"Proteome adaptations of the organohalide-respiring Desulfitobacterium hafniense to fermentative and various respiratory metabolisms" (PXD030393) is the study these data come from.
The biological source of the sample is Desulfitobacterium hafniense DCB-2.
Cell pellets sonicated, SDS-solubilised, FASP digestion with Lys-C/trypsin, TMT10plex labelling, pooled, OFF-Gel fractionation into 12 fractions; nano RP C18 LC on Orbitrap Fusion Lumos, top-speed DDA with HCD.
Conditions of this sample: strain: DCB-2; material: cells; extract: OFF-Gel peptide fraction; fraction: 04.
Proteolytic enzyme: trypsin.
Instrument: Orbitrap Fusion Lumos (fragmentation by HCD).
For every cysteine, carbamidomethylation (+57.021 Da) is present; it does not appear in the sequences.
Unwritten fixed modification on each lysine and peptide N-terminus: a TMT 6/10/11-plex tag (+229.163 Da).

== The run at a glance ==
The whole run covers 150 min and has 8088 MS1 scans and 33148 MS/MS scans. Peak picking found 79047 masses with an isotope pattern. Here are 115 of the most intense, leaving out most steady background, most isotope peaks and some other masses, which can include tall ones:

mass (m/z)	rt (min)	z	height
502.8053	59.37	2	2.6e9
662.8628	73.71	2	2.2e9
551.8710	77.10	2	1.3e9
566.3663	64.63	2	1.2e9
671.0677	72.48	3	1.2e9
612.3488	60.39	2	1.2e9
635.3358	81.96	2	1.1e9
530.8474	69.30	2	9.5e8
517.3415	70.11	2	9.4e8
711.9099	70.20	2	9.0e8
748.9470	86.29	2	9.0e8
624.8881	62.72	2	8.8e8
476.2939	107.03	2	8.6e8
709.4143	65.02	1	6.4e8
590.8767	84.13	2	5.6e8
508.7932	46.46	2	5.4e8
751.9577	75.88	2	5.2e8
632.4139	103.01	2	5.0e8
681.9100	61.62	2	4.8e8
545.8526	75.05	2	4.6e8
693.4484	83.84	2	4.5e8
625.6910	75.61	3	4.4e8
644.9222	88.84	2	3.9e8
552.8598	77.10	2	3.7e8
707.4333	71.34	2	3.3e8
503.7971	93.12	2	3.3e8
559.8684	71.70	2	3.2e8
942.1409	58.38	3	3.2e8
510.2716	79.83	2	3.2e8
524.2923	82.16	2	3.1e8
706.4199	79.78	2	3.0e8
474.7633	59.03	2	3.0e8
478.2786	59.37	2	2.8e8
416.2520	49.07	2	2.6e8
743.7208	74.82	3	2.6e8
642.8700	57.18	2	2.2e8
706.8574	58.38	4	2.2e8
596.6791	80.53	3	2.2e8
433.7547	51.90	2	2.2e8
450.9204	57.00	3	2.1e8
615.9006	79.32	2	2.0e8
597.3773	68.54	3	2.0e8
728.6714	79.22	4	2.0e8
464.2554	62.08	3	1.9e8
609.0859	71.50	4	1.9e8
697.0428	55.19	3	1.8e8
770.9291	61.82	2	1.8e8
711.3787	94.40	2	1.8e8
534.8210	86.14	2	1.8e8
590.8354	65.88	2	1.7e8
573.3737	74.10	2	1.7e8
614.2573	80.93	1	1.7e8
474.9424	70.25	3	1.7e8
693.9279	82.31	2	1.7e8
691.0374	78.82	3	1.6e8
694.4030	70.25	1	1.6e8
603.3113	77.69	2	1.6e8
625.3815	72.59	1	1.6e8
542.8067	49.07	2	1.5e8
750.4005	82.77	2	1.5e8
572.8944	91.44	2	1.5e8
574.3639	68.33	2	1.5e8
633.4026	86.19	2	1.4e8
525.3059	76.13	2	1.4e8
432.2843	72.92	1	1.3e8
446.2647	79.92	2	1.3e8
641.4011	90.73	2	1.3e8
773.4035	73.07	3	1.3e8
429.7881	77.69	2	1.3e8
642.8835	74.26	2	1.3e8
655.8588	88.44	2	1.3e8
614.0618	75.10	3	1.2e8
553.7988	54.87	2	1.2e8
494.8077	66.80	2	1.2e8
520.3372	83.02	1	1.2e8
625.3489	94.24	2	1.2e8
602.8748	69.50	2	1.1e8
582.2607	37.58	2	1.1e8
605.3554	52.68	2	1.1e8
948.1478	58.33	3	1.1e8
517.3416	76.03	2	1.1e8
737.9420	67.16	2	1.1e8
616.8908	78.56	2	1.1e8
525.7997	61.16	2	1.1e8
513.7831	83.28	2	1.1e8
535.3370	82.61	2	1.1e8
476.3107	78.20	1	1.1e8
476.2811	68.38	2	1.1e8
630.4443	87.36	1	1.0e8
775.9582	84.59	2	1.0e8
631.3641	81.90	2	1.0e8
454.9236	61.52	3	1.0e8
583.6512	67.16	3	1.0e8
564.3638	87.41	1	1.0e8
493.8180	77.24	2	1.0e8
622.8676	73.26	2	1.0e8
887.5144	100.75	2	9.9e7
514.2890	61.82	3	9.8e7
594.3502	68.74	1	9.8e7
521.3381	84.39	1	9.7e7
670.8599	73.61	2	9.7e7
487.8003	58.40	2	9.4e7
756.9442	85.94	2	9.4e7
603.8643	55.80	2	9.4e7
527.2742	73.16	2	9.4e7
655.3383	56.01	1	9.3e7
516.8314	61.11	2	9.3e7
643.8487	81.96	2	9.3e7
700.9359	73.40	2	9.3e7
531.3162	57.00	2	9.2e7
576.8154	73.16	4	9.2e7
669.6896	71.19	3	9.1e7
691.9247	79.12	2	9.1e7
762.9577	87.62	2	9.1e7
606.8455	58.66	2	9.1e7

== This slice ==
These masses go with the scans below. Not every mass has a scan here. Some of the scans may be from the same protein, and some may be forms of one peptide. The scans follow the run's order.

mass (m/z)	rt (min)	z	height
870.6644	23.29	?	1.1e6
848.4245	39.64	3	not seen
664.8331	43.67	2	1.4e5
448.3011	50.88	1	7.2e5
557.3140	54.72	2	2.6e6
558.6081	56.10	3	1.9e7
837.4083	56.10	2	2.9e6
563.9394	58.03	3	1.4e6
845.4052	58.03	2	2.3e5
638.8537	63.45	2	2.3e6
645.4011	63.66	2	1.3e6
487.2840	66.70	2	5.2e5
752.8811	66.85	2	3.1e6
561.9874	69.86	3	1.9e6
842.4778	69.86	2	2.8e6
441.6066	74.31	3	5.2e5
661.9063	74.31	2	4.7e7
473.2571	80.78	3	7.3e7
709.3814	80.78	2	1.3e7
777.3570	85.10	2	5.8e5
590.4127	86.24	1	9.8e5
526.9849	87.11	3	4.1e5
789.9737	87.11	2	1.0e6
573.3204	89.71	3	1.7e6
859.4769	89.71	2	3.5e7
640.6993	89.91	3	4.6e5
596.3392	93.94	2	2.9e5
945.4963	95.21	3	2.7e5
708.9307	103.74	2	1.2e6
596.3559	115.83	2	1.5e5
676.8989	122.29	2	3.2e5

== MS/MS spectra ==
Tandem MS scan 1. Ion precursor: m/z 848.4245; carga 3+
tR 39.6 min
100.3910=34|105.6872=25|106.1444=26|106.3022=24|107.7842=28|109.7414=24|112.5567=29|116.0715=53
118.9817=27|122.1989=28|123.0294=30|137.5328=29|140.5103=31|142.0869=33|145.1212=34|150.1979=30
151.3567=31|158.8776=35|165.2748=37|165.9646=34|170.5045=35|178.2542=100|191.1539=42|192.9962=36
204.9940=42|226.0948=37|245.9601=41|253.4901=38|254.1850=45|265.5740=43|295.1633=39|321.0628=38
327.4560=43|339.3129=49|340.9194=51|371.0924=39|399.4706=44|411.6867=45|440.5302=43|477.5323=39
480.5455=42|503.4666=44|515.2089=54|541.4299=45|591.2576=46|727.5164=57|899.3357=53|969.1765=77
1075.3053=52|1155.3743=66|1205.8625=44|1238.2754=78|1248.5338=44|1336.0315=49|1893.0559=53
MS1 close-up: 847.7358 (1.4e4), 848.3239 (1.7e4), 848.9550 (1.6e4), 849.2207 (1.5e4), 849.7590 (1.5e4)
Ions assigned: nothing assigned
Interpretation: none found

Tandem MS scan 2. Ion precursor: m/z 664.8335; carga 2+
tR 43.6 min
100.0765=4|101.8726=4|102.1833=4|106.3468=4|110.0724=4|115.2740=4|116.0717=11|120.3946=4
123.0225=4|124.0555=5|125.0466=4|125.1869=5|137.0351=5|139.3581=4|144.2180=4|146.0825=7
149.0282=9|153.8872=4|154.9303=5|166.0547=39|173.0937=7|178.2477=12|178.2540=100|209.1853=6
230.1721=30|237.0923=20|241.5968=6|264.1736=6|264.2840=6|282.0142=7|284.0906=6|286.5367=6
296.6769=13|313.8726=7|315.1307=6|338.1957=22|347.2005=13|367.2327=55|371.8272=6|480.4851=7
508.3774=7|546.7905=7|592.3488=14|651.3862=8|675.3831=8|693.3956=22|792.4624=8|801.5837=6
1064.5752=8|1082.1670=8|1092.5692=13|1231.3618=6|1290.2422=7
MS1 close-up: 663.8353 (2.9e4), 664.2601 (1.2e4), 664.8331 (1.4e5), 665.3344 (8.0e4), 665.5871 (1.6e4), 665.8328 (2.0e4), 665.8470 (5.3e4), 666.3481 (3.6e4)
Ions assigned: 166.05 y1 +M[Oxidation]; 237.09 y2 +A; 367.23 b1 +H; 592.35 b3 +PQ; 693.40 b4 +T; 792.46 b5 +V; 1092.57 b8 +GNE; 546.79 b8 2+; 173.09 y2-CH4SO; 675.38 b4-H2O; 1064.58 a8; 315.13 internal-NEA; 110.07 imm. H; 230.17 cleaved tag
Interpretation: HPQTVGNEAM[Oxidation], 0.99
From: Diadenylate cyclase (dacA, B8FX09)

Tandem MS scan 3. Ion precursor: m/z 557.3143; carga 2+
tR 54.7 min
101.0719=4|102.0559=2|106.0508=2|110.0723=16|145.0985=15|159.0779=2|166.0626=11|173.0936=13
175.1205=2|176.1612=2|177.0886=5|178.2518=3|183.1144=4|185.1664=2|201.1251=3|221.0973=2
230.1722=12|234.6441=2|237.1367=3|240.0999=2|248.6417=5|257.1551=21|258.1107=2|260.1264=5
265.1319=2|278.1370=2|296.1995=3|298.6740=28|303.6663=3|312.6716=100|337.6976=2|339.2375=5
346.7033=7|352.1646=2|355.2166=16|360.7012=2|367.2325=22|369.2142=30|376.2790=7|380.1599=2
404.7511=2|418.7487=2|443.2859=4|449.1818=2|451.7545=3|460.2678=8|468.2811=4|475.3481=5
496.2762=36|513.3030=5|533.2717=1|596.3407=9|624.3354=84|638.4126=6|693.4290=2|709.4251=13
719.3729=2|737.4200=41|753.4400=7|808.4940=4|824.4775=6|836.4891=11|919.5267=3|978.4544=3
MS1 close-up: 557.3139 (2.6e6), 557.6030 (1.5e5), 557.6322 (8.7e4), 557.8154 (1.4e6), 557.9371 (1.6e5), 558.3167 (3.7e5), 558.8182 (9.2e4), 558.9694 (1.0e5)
Ions assigned: 106.05 y1 +S; 177.09 y2 +A; 278.14 y3 +T; 367.23 b1 +H; 496.28 b2 +E; 624.34 b3 +Q; 737.42 b4 +L; 369.21 b4 2+; 836.49 b5 +V; 418.75 b5 2+; 159.08 y2-H2O; 260.13 y3-H2O; 360.70 b4-NH3 2+; 919.53 b6-H2O; 460.27 b6-H2O 2+; 339.24 a1; 468.28 a2; 596.34 a3; 709.43 a4; 808.49 a5; 145.10 internal-TA-CO; 173.09 internal-TA; 183.11 internal-VT-H2O; 201.13 internal-VT; 240.10 internal-EQ-H2O; 258.11 internal-EQ; 101.07 imm. Q; 102.06 imm. E; 110.07 imm. H; 230.17 cleaved tag
Interpretation: HEQLVTAS, 0.99
From: Ferritin (Dhaf_2260, B8FST0)

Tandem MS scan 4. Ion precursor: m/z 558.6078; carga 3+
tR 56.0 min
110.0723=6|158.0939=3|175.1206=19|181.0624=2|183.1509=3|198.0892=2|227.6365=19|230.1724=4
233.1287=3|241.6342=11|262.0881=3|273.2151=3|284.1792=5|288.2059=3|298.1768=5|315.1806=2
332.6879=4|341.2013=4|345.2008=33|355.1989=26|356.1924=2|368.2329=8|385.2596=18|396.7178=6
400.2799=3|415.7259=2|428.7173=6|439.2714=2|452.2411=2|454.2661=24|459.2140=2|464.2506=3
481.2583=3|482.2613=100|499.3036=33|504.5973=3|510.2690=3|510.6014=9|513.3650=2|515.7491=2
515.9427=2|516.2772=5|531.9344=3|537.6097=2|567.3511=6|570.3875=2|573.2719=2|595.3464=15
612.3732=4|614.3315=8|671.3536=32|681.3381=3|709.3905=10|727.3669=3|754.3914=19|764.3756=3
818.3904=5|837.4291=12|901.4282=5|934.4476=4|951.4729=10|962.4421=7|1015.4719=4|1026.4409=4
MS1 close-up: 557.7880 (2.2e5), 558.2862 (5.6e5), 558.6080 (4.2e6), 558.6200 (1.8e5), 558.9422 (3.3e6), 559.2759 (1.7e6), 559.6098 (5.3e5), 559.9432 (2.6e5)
Ions assigned: 175.12 y1 +R; 288.21 y2 +L; 385.26 y3 +P; 499.30 y4 +N; 614.33 y5 +D; 671.35 y6 +G; 818.39 y7 +M[Oxidation]; 345.20 b1 +D; 482.26 b2 +H; 241.63 b2 2+; 595.35 b3 +I; 298.18 b3 2+; 709.39 b4 +N; 355.20 b4 2+; 428.72 b5 2+ +M[Oxidation]; 158.09 y1-NH3; 368.23 y3-NH3; 754.39 y7-CH4SO; 901.43 y8-CH4SO; 1015.47 y9-CH4SO; 464.25 b2-H2O; 454.27 a2; 567.35 a3; 262.09 internal-NM[Oxidation]; 110.07 imm. H; 230.17 cleaved tag
Interpretation: DHINM[Oxidation]M[Oxidation]GDNPLR, 0.99
From: Purine nucleoside phosphorylase (Dhaf_3448, B8FPN4)

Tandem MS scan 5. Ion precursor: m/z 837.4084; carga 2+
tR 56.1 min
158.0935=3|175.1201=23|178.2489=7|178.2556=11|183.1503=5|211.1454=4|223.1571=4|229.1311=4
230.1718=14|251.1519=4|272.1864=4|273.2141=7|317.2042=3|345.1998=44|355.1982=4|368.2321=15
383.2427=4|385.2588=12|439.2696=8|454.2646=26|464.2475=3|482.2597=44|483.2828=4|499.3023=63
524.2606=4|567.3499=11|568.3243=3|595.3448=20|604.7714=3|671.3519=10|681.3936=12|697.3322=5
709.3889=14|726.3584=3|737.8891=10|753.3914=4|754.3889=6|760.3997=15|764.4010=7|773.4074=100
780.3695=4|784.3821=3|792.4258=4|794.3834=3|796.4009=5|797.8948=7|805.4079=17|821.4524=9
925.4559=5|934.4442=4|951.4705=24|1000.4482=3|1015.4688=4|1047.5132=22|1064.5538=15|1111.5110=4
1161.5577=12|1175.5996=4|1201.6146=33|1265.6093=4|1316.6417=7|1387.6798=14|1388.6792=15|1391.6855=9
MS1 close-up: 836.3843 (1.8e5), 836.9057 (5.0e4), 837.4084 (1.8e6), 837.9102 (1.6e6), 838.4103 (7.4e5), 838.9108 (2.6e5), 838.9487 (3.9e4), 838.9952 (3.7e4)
Same neutral mass as scan 4, in a different charge state and at about the same time. The peaks in common include scan 4's b1, b2, b3, b4, y1, y3, y4 and y6.
Ions assigned: 175.12 y1 +R; 385.26 y3 +PL; 499.30 y4 +N; 671.35 y6 +GD; 345.20 b1 +D; 482.26 b2 +H; 595.34 b3 +I; 709.39 b4 +N; 158.09 y1-NH3; 368.23 y3-NH3; 754.39 y7-CH4SO; 1015.47 y9-CH4SO; 1265.61 y11-CH4SO; 464.25 b2-H2O; 792.43 b5-CH4SO; 1111.51 b8-CH4SO; 317.20 a1; 454.26 a2; 567.35 a3; 681.39 a4; 805.41 p-CH4SO 2+; 230.17 cleaved tag
Interpretation: DHINM[Oxidation]M[Oxidation]GDNPLR, 0.99
From: Purine nucleoside phosphorylase (Dhaf_3448, B8FPN4)

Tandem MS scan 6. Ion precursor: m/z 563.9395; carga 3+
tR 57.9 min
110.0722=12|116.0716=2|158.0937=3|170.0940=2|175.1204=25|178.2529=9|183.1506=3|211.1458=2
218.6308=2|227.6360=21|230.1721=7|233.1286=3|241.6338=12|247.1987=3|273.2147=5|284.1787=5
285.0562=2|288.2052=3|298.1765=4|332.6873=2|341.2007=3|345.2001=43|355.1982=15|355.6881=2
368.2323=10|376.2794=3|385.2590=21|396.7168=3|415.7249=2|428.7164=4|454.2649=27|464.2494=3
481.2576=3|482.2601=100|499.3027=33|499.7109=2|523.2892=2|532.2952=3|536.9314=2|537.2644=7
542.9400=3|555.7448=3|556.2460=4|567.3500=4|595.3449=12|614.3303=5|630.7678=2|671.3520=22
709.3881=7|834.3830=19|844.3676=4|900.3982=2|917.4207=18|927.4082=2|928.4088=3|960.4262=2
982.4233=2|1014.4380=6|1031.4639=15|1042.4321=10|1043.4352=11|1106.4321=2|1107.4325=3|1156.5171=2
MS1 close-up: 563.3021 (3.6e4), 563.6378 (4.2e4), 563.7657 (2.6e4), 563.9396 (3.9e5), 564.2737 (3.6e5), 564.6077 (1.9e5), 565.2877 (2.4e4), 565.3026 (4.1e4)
Compared with scan 5, this peptide measures about 15.99 Da heavier. The peaks in common include that scan's b1, b2, b3, b4, y1, y3, y4 and y6.
Ions assigned: 175.12 y1 +R; 288.21 y2 +L; 385.26 y3 +P; 499.30 y4 +N; 614.33 y5 +D; 671.35 y6 +G; 834.38 y7 +M[Dioxidation]; 345.20 b1 +D; 482.26 b2 +H; 241.63 b2 2+; 595.34 b3 +I; 298.18 b3 2+; 709.39 b4 +N; 355.20 b4 2+; 428.72 b5 2+ +M[Oxidation]; 158.09 y1-NH3; 368.23 y3-NH3; 917.42 y8-CH4SO; 1031.46 y9-CH4SO; 464.25 b2-H2O; 454.26 a2; 567.35 a3; 183.15 internal-PL-CO; 211.15 internal-PL; 110.07 imm. H; 230.17 cleaved tag
Interpretation: DHINM[Oxidation]M[Dioxidation]GDNPLR, 0.90
From: Purine nucleoside phosphorylase (Dhaf_3448, B8FPN4)

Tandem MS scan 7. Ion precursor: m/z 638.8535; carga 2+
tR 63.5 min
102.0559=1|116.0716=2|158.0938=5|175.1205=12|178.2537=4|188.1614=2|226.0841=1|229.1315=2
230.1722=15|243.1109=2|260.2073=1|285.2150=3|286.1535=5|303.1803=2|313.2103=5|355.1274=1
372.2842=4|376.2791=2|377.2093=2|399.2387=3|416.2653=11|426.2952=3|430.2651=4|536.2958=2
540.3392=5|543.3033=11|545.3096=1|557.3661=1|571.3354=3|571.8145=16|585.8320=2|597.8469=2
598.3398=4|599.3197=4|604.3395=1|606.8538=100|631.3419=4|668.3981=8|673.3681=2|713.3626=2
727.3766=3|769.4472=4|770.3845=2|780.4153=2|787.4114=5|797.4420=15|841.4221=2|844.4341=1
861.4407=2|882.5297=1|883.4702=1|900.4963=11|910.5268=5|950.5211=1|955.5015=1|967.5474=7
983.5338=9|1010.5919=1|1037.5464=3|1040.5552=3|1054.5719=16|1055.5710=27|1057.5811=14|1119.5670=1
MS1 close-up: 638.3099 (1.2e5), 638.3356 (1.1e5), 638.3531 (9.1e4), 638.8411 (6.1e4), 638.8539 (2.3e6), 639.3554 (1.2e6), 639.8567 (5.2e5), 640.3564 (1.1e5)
Ions assigned: 175.12 y1 +R; 303.18 y3 +GA; 416.27 y4 +L; 545.31 y5 +E; 673.37 y6 +Q; 787.41 y7 +N; 900.50 y8 +L; 377.21 b1 +M[Oxidation]; 604.34 b3 +LN; 861.44 b5 +QE; 158.09 y1-NH3; 229.13 y2-NH3; 286.15 y3-NH3; 399.24 y4-NH3; 770.38 y7-NH3; 883.47 y8-NH3; 426.30 b2-CH4SO; 540.34 b3-CH4SO; 668.40 b4-CH4SO; 797.44 b5-CH4SO; 910.53 b6-CH4SO; 967.55 b7-CH4SO; 606.85 p-CH4SO 2+; 102.06 imm. E; 230.17 cleaved tag
Interpretation: M[Oxidation]LNQELGAR, 0.99
From: Ferritin (Dhaf_2260, B8FST0)

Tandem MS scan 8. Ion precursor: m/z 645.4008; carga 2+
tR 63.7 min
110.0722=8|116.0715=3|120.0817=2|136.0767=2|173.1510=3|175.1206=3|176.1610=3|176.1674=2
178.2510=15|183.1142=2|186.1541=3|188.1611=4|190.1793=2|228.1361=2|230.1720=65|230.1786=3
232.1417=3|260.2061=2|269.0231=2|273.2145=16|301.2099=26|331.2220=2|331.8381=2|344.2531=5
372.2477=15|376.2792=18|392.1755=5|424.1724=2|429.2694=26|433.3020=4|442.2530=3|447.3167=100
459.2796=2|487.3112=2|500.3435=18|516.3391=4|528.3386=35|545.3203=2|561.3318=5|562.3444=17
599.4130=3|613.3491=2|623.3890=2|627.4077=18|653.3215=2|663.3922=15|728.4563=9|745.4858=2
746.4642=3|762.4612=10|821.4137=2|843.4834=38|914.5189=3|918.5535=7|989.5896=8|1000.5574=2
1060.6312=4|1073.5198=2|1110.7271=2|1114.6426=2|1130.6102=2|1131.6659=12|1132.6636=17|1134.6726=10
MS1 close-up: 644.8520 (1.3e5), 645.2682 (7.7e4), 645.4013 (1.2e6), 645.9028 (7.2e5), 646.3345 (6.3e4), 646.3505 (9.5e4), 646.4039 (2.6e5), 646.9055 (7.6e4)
Ions assigned: 376.28 y1 +K; 447.32 y2 +A; 562.34 y3 +N[Deamidated]; 663.39 y4 +T; 762.46 y5 +V; 918.55 y7 +GV; 989.59 y8 +A; 301.21 b1 +A; 372.25 b2 +A; 429.27 b3 +G; 528.34 b4 +V; 627.41 b5 +V; 728.46 b6 +T; 843.48 b7 +N[Deamidated]; 914.52 b8 +A; 545.32 y3-NH3; 273.21 a1; 344.25 a2; 500.34 a4; 599.41 a5; 228.14 internal-AGV; 230.17 cleaved tag
Interpretation: AAGVVTN[Deamidated]AK, 0.99
From: Prepilin-type N-terminal cleavage/methylation domain-containing protein (Dhaf_3556, B8FQB3)

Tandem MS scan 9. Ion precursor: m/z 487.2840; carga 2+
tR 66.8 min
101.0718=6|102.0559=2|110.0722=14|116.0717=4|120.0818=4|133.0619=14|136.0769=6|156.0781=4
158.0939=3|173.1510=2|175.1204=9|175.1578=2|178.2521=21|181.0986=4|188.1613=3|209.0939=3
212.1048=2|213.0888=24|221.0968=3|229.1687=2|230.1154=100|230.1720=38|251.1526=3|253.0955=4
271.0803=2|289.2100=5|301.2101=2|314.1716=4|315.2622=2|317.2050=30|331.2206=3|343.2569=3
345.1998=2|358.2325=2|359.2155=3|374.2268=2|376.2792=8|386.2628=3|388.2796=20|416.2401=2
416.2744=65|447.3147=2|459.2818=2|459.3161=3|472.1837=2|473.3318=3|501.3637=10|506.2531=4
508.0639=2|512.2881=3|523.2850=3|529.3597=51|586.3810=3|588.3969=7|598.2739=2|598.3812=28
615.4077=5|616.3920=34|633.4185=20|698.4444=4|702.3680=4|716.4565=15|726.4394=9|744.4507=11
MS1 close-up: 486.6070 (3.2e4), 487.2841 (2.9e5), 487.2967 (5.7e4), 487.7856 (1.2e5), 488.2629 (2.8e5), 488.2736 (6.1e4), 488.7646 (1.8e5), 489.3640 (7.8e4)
Ions assigned: 133.06 y1 +N; 230.12 y2 +P; 317.21 b1 +S; 416.27 b2 +V; 529.36 b3 +L; 616.39 b4 +S; 744.45 b5 +Q; 212.10 y2-H2O; 213.09 y2-NH3; 598.38 b4-H2O; 726.44 b5-H2O; 289.21 a1; 388.28 a2; 501.36 a3; 588.40 a4; 716.46 a5; 101.07 imm. Q; 230.17 cleaved tag
Interpretation: SVLSQPN, 0.98
From: Succinate--CoA ligase (ADP-forming) (Dhaf_3089, B8G051)

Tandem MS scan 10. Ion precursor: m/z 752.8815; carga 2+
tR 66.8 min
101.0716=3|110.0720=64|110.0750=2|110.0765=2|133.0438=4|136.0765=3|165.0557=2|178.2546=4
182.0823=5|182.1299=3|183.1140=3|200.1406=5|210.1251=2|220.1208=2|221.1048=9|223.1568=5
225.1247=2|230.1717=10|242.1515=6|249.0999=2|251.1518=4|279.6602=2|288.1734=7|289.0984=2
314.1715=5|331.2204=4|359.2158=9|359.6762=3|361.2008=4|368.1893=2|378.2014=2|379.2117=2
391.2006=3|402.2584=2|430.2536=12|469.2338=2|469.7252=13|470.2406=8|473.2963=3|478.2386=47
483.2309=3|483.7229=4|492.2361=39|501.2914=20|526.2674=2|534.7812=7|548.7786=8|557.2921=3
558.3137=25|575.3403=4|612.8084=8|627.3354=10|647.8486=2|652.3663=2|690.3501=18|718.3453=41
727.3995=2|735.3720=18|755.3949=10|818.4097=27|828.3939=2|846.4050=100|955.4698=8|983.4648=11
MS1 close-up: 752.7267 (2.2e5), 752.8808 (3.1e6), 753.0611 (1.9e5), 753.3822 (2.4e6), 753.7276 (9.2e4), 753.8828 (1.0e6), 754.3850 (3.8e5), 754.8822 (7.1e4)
Ions assigned: 182.08 y1 +Y; 359.22 b1 +E; 430.25 b2 +A; 501.29 b3 +A; 558.31 b4 +G; 718.35 b5 +C; 846.41 b6 +Q; 983.46 b7 +H; 492.24 b7 2+; 548.78 b8 2+ +I; 612.81 b9 2+ +Q; 391.20 y3-H2O; 828.39 b6-H2O; 483.23 b7-H2O 2+; 483.72 b7-NH3 2+; 331.22 a1; 402.26 a2; 473.30 a3; 690.35 a5; 818.41 a6; 955.47 a7; 223.16 internal-HI-CO; 242.15 internal-IQ; 251.15 internal-HI; 289.10 internal-CQ; 379.21 internal-QHI; 101.07 imm. Q; 110.07 imm. H; 133.04 imm. C(cam); 136.08 imm. Y; 230.17 cleaved tag
Interpretation: EAAGCQHIQVY, 0.99
From: Pyridoxal phosphate homeostasis protein (Dhaf_4047, B8FT41)

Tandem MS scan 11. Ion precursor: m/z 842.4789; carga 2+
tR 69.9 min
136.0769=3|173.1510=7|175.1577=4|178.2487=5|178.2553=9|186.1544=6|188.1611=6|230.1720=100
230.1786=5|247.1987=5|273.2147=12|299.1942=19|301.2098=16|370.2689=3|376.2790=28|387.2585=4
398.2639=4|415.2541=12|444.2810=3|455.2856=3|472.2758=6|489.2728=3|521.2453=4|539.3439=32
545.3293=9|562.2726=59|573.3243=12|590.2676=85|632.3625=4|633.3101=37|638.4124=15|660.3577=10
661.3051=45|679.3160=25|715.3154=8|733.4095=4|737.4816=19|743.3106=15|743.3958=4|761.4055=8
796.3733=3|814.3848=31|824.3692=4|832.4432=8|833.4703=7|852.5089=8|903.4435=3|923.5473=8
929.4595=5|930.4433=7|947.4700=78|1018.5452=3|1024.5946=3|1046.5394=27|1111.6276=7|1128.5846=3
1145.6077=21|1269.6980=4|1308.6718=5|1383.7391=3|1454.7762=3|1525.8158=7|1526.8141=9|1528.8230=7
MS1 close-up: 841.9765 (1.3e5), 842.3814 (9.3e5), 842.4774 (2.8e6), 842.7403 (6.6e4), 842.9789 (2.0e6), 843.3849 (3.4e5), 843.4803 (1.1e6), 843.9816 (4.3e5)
Ions assigned: 376.28 y1 +K; 539.34 y2 +Y; 638.41 y3 +V; 737.48 y4 +V; 852.51 y5 +D; 923.55 y6 +A; 1024.59 y7 +T; 1111.63 y8 +S; 1269.70 y10 +GT; 1383.74 y11 +N; 301.21 b1 +A; 415.25 b2 +N; 472.28 b3 +G; 573.32 b4 +T; 660.36 b5 +S; 761.41 b6 +T; 832.44 b7 +A; 947.47 b8 +D; 1046.54 b9 +V; 1145.61 b10 +V; 1308.67 b11 +Y; 743.40 b6-H2O; 929.46 b8-H2O; 930.44 b8-NH3; 1128.58 b10-NH3; 273.21 a1; 387.26 a2; 444.28 a3; 545.33 a4; 632.36 a5; 733.41 a6; 1018.55 a9; 833.47 p-H2O 2+; 136.08 imm. Y; 230.17 cleaved tag
Interpretation: ANGTSTADVVYK, 0.99
From: Prepilin-type N-terminal cleavage/methylation domain-containing protein (Dhaf_3556, B8FQB3)

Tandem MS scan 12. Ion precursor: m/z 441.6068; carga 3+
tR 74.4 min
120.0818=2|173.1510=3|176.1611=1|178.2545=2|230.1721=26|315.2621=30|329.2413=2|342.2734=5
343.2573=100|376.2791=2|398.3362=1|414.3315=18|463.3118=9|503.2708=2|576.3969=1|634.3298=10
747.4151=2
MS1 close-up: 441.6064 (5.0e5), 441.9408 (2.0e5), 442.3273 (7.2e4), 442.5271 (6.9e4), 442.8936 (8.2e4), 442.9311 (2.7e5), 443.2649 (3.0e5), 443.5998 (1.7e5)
Ions assigned: 376.28 y1 +K; 463.31 y2 +S; 576.40 y3 +I; 634.33 b4; 747.42 b5 +L; 230.17 cleaved tag
Interpretation: TSTDLISK, 0.90
From: Ferritin (Dhaf_2260, B8FST0)

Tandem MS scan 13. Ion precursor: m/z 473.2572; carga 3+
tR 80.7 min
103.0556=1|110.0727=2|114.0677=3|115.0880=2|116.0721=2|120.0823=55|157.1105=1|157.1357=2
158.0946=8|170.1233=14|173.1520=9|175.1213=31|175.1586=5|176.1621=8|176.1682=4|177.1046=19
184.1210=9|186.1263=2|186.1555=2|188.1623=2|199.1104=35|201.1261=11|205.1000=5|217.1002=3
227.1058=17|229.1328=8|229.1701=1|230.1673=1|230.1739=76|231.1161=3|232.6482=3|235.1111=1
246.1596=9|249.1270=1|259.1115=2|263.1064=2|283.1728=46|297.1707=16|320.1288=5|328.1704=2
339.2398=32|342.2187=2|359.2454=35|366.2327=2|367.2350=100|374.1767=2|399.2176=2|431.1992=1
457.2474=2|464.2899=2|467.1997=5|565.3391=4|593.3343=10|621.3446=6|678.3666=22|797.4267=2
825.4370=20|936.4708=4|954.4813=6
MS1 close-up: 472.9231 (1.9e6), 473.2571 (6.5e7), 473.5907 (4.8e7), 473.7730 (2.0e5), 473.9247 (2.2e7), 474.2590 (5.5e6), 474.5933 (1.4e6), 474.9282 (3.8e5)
Ions assigned: 175.12 y1 +R; 246.16 y2 +A; 359.25 y3 +I; 621.34 y5 +FD; 678.37 y6 +G; 825.44 y7 +F; 954.48 y8 +E; 367.24 b1 +H; 184.12 b1 2+; 464.29 b2 +P; 232.65 b2 2+; 593.33 b3 +E; 297.17 b3 2+; 797.43 b5 +FG; 399.22 b5 2+; 157.11 y1-H2O; 158.09 y1-NH3; 229.13 y2-NH3; 342.22 y3-NH3; 457.25 y4-NH3; 936.47 y8-H2O; 339.24 a1; 565.34 a3; 177.10 internal-FG-CO; 199.11 internal-PE-CO; 205.10 internal-FG; 227.11 internal-PE; 235.11 internal-FD-CO; 263.11 internal-FD; 320.13 internal-GFD; 374.18 internal-PEF; 431.20 internal-PEFG; 467.20 internal-FGFD; 110.07 imm. H; 120.08 imm. F; 230.17 cleaved tag
Interpretation: HPEFGFDIAR, 0.99
From: Succinate--CoA ligase (ADP-forming) (Dhaf_3089, B8G051)

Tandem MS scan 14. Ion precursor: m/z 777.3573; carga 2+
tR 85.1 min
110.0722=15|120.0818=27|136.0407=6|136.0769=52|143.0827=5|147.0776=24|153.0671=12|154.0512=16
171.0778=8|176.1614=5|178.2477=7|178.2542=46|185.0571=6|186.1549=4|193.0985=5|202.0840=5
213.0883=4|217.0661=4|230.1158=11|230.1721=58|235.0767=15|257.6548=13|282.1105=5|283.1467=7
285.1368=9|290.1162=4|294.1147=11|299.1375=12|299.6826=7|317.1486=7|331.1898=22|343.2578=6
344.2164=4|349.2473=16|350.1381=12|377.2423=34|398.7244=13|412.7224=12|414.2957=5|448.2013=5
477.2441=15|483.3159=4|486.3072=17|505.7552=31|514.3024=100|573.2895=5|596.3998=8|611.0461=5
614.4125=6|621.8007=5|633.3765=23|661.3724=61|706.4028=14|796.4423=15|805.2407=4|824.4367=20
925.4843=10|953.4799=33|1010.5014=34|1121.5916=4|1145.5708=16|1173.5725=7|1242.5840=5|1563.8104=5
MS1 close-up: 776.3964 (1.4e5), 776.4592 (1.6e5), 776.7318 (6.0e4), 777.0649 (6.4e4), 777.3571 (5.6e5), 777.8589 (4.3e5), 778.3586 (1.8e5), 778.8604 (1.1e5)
Ions assigned: 147.08 y1 +Q; 294.11 y2 +M[Oxidation]; 377.24 b1 +F; 514.30 b2 +H; 661.37 b3 +F; 824.44 b4 +Y; 953.48 b5 +E; 477.24 b5 2+; 1010.50 b6 +G; 505.76 b6 2+; 1173.57 b7 +Y; 230.12 y2-CH4SO; 317.15 y3-CH4SO; 1242.58 b8-H2O; 621.80 b8-H2O 2+; 349.25 a1; 486.31 a2; 633.38 a3; 796.44 a4; 925.48 a5; 1145.57 a7; 217.07 internal-SM[Oxidation]-H2O; 235.08 internal-SM[Oxidation]; 285.14 internal-HF; 350.14 internal-YEG; 448.20 internal-HFY; 110.07 imm. H; 120.08 imm. F; 136.08 imm. Y; 230.17 cleaved tag
Interpretation: FHFYEGYSM[Oxidation]Q, 0.99
From: Purine nucleoside phosphorylase (Dhaf_3448, B8FPN4)

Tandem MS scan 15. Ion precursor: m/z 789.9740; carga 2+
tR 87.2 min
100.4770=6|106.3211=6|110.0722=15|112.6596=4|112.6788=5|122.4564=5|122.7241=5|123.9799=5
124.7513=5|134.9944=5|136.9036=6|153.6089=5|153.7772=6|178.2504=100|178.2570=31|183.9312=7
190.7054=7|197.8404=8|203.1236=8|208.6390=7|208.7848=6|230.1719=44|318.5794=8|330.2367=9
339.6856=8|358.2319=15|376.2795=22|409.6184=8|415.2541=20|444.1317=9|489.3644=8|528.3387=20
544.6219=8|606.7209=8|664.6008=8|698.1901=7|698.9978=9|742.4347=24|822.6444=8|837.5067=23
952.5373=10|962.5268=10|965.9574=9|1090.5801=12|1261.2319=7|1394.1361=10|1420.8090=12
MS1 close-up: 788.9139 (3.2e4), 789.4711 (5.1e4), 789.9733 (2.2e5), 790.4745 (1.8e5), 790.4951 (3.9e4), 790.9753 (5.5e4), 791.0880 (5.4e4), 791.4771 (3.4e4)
Ions assigned: 376.28 y1 +K; 489.36 y2 +L; 837.51 y6; 952.54 y7 +D; 358.23 b1 +Q; 415.25 b2 +G; 528.34 b3 +L; 742.43 b5 +VD; 962.53 b7 +GY; 1090.58 b9 +AG; 330.24 a1; 230.17 cleaved tag
Interpretation: QGLVDGYAGLK, 0.99
From: Carbon monoxide dehydrogenase (Dhaf_0882, B8FX59)

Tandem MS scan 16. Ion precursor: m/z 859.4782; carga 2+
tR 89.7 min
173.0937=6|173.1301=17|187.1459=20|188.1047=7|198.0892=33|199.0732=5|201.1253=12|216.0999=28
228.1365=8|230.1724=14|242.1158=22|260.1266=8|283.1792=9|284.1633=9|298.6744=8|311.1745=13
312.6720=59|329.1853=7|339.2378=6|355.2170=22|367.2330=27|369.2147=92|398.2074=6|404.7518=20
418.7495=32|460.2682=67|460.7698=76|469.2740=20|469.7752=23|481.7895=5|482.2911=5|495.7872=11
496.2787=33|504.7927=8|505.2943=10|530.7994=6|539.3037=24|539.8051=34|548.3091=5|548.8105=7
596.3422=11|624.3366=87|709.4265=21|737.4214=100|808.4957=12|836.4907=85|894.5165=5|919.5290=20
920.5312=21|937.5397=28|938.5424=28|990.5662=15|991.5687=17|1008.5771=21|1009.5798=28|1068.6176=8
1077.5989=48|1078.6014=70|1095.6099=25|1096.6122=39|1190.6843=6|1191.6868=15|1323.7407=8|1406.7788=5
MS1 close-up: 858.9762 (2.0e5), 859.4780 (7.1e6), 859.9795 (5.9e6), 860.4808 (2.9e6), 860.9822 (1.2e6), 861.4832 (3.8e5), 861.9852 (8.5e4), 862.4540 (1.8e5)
Relative to scan 3, the neutral mass is about 604.33 Da heavier. Recurring here: scan 3's b1, b2, b3, b4 and b5.
Ions assigned: 367.23 b1 +H; 496.28 b2 +E; 624.34 b3 +Q; 737.42 b4 +L; 836.49 b5 +V; 937.54 b6 +T; 469.27 b6 2+; 1008.58 b7 +A; 504.79 b7 2+; 1095.61 b8 +S; 548.31 b8 2+; 919.53 b6-H2O; 460.27 b6-H2O 2+; 990.57 b7-H2O; 495.79 b7-H2O 2+; 1077.60 b8-H2O; 539.30 b8-H2O 2+; 1190.68 b9-H2O; 339.24 a1; 596.34 a3; 709.43 a4; 808.50 a5; 173.09 internal-TA; 173.13 internal-VT-CO; 188.10 internal-NT-CO; 198.09 internal-NT-H2O; 201.13 internal-VT; 216.10 internal-NT; 228.14 internal-IN; 242.12 internal-TAS-H2O; 260.13 internal-TAS; 311.17 internal-INT-H2O; 329.19 internal-INT; 230.17 cleaved tag; 460.77 b6-H2O 2+ isotope; 469.78 b6 2+ isotope; 548.81 b8 2+ isotope; 920.53 b6-H2O isotope; 938.54 b6 isotope; 991.57 b7-H2O isotope
Interpretation: HEQLVTASINTIY, 0.99
From: Ferritin (Dhaf_2260, B8FST0)

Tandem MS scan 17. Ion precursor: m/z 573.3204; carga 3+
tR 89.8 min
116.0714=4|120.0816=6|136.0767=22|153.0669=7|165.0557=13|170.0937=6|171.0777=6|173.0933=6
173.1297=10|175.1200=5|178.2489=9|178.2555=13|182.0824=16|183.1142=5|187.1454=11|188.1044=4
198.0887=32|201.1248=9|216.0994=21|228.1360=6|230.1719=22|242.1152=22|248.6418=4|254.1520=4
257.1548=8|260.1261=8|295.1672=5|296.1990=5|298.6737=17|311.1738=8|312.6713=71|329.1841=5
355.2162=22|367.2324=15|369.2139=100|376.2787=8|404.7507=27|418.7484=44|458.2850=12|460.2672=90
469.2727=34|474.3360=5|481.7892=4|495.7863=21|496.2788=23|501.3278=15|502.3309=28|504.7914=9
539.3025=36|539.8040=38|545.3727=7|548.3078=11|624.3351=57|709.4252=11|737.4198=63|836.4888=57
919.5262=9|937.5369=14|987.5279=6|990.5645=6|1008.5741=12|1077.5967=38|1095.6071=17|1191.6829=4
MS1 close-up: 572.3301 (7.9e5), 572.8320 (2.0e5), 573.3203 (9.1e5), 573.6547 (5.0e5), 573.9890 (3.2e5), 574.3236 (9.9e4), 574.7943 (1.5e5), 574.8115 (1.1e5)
Same neutral mass as scan 16, in a different charge state and at about the same time. Shared peaks include scan 16's b4, b5, b6, b6 2+, b7, b7 2+, b8 and b8 2+.
Ions assigned: 182.08 y1 +Y; 295.17 y2 +I; 367.23 b1 +H; 496.28 b2 +E; 248.64 b2 2+; 624.34 b3 +Q; 312.67 b3 2+; 737.42 b4 +L; 369.21 b4 2+; 836.49 b5 +V; 418.75 b5 2+; 937.54 b6 +T; 469.27 b6 2+; 1008.57 b7 +A; 504.79 b7 2+; 1095.61 b8 +S; 548.31 b8 2+; 919.53 b6-H2O; 460.27 b6-H2O 2+; 990.56 b7-H2O; 495.79 b7-H2O 2+; 1077.60 b8-H2O; 539.30 b8-H2O 2+; 709.43 a4; 173.09 internal-TA; 173.13 internal-VT-CO; 183.11 internal-VT-H2O; 188.10 internal-NT-CO; 198.09 internal-NT-H2O; 201.12 internal-VT; 216.10 internal-NT; 228.14 internal-IN; 242.12 internal-TAS-H2O; 260.13 internal-TAS; 311.17 internal-INT-H2O; 329.18 internal-INT; 136.08 imm. Y; 230.17 cleaved tag; 539.80 b8-H2O 2+ isotope
Interpretation: HEQLVTASINTIY, 0.99
From: Ferritin (Dhaf_2260, B8FST0)

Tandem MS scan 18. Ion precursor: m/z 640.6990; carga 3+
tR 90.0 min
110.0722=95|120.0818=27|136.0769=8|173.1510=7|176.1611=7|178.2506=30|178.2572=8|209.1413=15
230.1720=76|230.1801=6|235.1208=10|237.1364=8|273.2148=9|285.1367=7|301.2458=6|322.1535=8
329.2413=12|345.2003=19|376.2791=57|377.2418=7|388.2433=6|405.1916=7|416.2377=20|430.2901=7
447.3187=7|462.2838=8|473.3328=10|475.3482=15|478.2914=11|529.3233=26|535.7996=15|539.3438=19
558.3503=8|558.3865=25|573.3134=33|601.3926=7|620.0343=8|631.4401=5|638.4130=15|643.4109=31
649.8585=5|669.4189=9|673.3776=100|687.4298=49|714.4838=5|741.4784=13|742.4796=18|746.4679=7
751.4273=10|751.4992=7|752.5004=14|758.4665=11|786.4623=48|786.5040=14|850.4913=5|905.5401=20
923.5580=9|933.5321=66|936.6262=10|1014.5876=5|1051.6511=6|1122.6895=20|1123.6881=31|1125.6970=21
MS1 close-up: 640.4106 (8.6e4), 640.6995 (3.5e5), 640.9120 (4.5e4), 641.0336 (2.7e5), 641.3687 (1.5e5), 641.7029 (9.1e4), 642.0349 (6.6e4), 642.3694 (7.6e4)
Ions assigned: 376.28 y1 +K; 475.35 y2 +V; 751.43 y4 +EM[Oxidation]; 850.49 y5 +V; 329.24 b1 +V; 430.29 b2 +T; 558.35 b3 +Q; 673.38 b4 +D; 786.46 b5 +I; 933.53 b6 +F; 535.80 b7 2+ +H; 649.86 b9 2+ +VE; 558.39 y3-CH4SO; 687.43 y4-CH4SO; 786.50 y5-CH4SO; 923.56 y6-CH4SO; 301.25 a1; 758.47 a5; 905.54 a6; 110.07 imm. H; 120.08 imm. F; 230.17 cleaved tag
Interpretation: VTQDIFHVEM[Oxidation]VK, 0.99
From: Carbon monoxide dehydrogenase (Dhaf_0882, B8FX59)

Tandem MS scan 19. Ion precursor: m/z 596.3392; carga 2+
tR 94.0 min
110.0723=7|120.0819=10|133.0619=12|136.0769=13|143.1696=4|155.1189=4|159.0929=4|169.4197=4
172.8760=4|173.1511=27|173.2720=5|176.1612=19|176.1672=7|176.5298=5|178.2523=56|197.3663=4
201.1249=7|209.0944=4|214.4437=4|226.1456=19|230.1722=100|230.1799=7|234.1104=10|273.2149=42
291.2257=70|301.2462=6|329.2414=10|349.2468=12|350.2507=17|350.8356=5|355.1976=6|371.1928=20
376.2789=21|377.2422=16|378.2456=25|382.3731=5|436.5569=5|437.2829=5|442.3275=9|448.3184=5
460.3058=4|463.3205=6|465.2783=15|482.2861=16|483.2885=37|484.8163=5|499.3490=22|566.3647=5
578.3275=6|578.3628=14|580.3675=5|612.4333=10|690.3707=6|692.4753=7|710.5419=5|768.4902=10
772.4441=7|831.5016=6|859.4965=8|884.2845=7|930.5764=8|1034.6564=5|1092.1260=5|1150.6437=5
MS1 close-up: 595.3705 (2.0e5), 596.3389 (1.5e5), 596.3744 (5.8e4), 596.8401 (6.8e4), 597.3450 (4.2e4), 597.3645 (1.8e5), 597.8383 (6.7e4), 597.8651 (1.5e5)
Ions assigned: 133.06 y1 +N; 234.11 y2 +T; 329.24 b1 +V; 442.33 b2 +L; 499.35 b3 +G; 612.43 b4 +I; 859.50 b6 +SC; 301.25 a1; 831.50 a6; 230.17 cleaved tag
Interpretation: VLGISCVTN, 0.85
From: Purine nucleoside phosphorylase (Dhaf_3448, B8FPN4)

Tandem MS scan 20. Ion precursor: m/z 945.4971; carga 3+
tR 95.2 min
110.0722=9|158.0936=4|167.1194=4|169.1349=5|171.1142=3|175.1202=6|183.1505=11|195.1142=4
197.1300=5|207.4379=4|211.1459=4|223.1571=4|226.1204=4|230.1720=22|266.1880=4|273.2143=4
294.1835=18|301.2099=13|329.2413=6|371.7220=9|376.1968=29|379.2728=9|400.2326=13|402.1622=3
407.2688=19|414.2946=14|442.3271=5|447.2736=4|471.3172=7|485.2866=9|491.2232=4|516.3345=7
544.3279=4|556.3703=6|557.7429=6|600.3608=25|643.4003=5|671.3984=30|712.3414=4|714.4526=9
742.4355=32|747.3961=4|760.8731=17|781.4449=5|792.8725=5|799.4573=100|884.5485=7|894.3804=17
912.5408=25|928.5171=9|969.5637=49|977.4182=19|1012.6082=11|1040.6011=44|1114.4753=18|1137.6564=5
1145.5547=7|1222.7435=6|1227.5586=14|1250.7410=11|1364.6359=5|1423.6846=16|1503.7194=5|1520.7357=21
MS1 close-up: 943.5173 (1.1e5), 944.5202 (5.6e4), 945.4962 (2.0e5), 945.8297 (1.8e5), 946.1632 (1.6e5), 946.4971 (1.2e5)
Ions assigned: 175.12 y1 +R; 376.20 y3 +NS; 491.22 y4 +D; 894.38 y8; 792.87 y14 2+; 301.21 b1 +A; 414.29 b2 +I; 471.32 b3 +G; 600.36 b4 +E; 671.40 b5 +A; 742.44 b6 +A; 799.46 b7 +G; 912.54 b8 +L; 969.56 b9 +G; 1040.60 b10 +A; 1137.66 b11 +P; 1250.74 b12 +L; 158.09 y1-NH3; 977.42 y9-CH4SO; 1114.48 y10-CH4SO; 1227.56 y11-CH4SO; 1423.68 y13-CH4SO; 1520.74 y14-CH4SO; 760.87 y14-CH4SO 2+; 781.44 b7-H2O; 273.21 a1; 643.40 a5; 884.55 a8; 1012.61 a10; 1222.74 a12; 167.12 internal-PP-CO; 169.13 internal-PV-CO; 171.11 internal-IG; 183.15 internal-PL-CO; 195.11 internal-PP; 197.13 internal-PV; 211.15 internal-PL; 226.12 internal-GAP; 294.18 internal-PPV; 407.27 internal-LPPV; 447.27 internal-PVLH; 544.33 internal-PPVLH; 110.07 imm. H; 230.17 cleaved tag
Interpretation: AIGEAAGLGAPLPPVLHM[Oxidation]GSCVDNSR, 0.99
From: Carbon monoxide dehydrogenase (Dhaf_0882, B8FX59)

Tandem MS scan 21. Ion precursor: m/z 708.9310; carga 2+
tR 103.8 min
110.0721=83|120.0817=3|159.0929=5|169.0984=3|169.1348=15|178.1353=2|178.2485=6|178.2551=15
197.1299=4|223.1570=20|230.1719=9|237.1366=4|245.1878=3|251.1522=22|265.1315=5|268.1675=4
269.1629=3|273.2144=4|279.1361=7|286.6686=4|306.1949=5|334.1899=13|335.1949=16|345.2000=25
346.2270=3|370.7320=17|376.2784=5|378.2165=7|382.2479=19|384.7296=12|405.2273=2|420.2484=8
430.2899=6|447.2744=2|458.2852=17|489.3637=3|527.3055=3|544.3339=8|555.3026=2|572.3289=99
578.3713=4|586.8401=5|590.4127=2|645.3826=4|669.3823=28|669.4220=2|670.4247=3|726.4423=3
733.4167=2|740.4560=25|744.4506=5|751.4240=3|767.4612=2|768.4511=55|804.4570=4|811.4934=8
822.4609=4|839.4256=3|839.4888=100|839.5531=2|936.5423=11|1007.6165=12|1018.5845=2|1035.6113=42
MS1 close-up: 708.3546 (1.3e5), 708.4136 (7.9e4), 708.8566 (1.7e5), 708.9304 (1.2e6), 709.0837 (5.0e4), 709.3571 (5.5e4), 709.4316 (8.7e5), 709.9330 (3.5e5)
Ions assigned: 245.19 y2 +LL; 382.25 y3 +H; 578.37 y5 +PV; 345.20 b1 +D; 458.29 b2 +I; 572.33 b3 +N; 669.38 b4 +P; 768.45 b5 +V; 839.49 b6 +A; 936.54 b7 +P; 1035.61 b8 +V; 586.84 b9 2+ +H; 555.30 b3-NH3; 751.42 b5-NH3; 822.46 b6-NH3; 1018.58 b8-NH3; 430.29 a2; 544.33 a3; 740.46 a5; 811.49 a6; 1007.62 a8; 169.10 internal-AP; 169.13 internal-PV-CO; 197.13 internal-PV; 223.16 internal-HL-CO; 237.14 internal-VH; 251.15 internal-HL; 268.17 internal-PVA; 334.19 internal-PVH; 405.23 internal-APVH; 447.27 internal-PVHL; 110.07 imm. H; 230.17 cleaved tag
Interpretation: DINPVAPVHLL, 0.99
From: Histidine triad (HIT) protein (Dhaf_4293, B8FUM8)

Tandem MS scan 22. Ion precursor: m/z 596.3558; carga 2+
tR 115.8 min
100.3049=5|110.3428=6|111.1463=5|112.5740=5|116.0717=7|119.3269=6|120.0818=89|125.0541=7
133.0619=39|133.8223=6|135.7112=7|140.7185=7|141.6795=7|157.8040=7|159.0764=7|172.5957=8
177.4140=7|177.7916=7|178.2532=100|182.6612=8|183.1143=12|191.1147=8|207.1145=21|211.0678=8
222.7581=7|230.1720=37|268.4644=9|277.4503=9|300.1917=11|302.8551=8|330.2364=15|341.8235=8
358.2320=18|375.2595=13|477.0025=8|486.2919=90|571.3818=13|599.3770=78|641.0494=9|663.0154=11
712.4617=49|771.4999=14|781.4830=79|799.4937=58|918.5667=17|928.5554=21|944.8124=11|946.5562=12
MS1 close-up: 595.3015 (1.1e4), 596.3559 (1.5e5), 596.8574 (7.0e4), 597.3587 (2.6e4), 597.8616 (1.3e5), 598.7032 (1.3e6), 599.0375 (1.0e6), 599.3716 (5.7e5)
Ions assigned: 133.06 y1 +N; 358.23 b1 +Q; 486.29 b2 +Q; 599.38 b3 +L; 712.46 b4 +L; 799.49 b5 +S; 946.56 b6 +F; 781.48 b5-H2O; 928.56 b6-H2O; 330.24 a1; 571.38 a3; 771.50 a5; 918.57 a6; 120.08 imm. F; 230.17 cleaved tag
Interpretation: QQLLSFLN, 0.95
From: Uncharacterized protein (Dhaf_0015, B8FXX9)

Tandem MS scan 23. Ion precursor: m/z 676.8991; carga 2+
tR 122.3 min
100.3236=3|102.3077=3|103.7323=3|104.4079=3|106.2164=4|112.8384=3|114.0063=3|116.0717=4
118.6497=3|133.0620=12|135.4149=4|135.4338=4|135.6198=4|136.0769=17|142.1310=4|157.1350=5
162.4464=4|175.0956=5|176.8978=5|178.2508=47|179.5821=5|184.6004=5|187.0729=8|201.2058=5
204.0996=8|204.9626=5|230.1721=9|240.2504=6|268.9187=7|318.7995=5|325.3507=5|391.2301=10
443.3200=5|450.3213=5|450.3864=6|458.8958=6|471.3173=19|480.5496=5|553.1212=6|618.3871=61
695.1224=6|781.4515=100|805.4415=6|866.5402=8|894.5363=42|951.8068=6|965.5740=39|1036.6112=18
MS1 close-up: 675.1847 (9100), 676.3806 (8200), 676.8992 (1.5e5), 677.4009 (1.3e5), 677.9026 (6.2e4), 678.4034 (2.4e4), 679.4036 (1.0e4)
Ions assigned: 133.06 y1 +N; 204.10 y2 +A; 471.32 b2 +QL; 618.39 b3 +F; 781.45 b4 +Y; 894.54 b5 +I; 965.57 b6 +A; 1036.61 b7 +A; 187.07 y2-NH3; 443.32 a2; 866.54 a5; 136.08 imm. Y; 230.17 cleaved tag
Interpretation: QLFYIAALAN, 0.99
From: DUF1573 domain-containing protein (Dhaf_0391, B8G1T5)

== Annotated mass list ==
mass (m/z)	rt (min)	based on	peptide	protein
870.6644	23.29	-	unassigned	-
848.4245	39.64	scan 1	unassigned	-
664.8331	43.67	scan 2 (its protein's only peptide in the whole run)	HPQTVGNEAM[Oxidation]	dacA (rests on one peptide)
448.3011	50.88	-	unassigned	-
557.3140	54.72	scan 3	HEQLVTAS	Ferritin (B8FST0)
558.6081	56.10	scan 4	DHINM[Oxidation]M[Oxidation]GDNPLR	Purine nucleoside phosphorylase (B8FPN4)
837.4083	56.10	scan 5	DHINM[Oxidation]M[Oxidation]GDNPLR	Purine nucleoside phosphorylase (B8FPN4)
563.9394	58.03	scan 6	DHINM[Oxidation]M[Dioxidation]GDNPLR	Purine nucleoside phosphorylase (B8FPN4)
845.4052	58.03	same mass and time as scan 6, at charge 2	DHINM[Oxidation]M[Dioxidation]GDNPLR	Purine nucleoside phosphorylase (B8FPN4)
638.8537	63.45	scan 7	M[Oxidation]LNQELGAR	Ferritin (B8FST0)
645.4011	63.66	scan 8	AAGVVTN[Deamidated]AK	Prepilin-type N-terminal cleavage/methylation domain-containing protein (B8FQB3)
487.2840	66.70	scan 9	SVLSQPN	Succinate--CoA ligase (ADP-forming) (B8G051)
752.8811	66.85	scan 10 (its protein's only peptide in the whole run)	EAAGCQHIQVY	Pyridoxal phosphate homeostasis protein (B8FT41) (rests on one peptide)
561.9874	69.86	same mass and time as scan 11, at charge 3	ANGTSTADVVYK	Prepilin-type N-terminal cleavage/methylation domain-containing protein (B8FQB3)
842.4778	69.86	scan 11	ANGTSTADVVYK	Prepilin-type N-terminal cleavage/methylation domain-containing protein (B8FQB3)
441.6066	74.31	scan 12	TSTDLISK	Ferritin (B8FST0)
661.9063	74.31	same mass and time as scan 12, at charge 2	TSTDLISK	Ferritin (B8FST0)
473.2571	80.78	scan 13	HPEFGFDIAR	Succinate--CoA ligase (ADP-forming) (B8G051)
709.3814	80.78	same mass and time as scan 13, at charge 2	HPEFGFDIAR	Succinate--CoA ligase (ADP-forming) (B8G051)
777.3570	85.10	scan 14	FHFYEGYSM[Oxidation]Q	Purine nucleoside phosphorylase (B8FPN4)
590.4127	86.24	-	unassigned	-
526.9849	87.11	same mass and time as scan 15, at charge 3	QGLVDGYAGLK	Carbon monoxide dehydrogenase (B8FX59)
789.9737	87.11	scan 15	QGLVDGYAGLK	Carbon monoxide dehydrogenase (B8FX59)
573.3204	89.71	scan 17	HEQLVTASINTIY	Ferritin (B8FST0)
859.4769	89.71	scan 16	HEQLVTASINTIY	Ferritin (B8FST0)
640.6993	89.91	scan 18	VTQDIFHVEM[Oxidation]VK	Carbon monoxide dehydrogenase (B8FX59)
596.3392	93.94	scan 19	VLGISCVTN	Purine nucleoside phosphorylase (B8FPN4)
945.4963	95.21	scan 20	AIGEAAGLGAPLPPVLHM[Oxidation]GSCVDNSR	Carbon monoxide dehydrogenase (B8FX59)
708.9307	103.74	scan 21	DINPVAPVHLL	Histidine triad (HIT) protein (B8FUM8)
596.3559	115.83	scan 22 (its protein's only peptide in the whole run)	QQLLSFLN	Uncharacterized protein (B8FXX9) (rests on one peptide)
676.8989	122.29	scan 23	QLFYIAALAN	DUF1573 domain-containing protein (B8G1T5)

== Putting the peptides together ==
- Scans 3, 7, 12, 16 and 17: 4 peptides of Ferritin (Dhaf_2260, B8FST0). These scans cover residues 93-105, 133-140 and 153-161 of its 170 residues.
- Scans 4, 5, 6, 14 and 19: 3 peptides of Purine nucleoside phosphorylase (Dhaf_3448, B8FPN4). These scans cover residues 86-95, 135-146 and 231-239 of its 277 residues.
- Scans 8 and 11: 2 peptides of Prepilin-type N-terminal cleavage/methylation domain-containing protein (Dhaf_3556, B8FQB3). These scans cover residues 42-50 and 136-147 of its 153 residues.
- Scans 9 and 13: 2 peptides of Succinate--CoA ligase (ADP-forming) (Dhaf_3089, B8G051). These scans cover residues 218-227 and 312-318 of its 425 residues.
- Scans 15, 18 and 20: 3 peptides of Carbon monoxide dehydrogenase (Dhaf_0882, B8FX59). These scans cover residues 213-223, 450-461 and 505-530 of its 635 residues.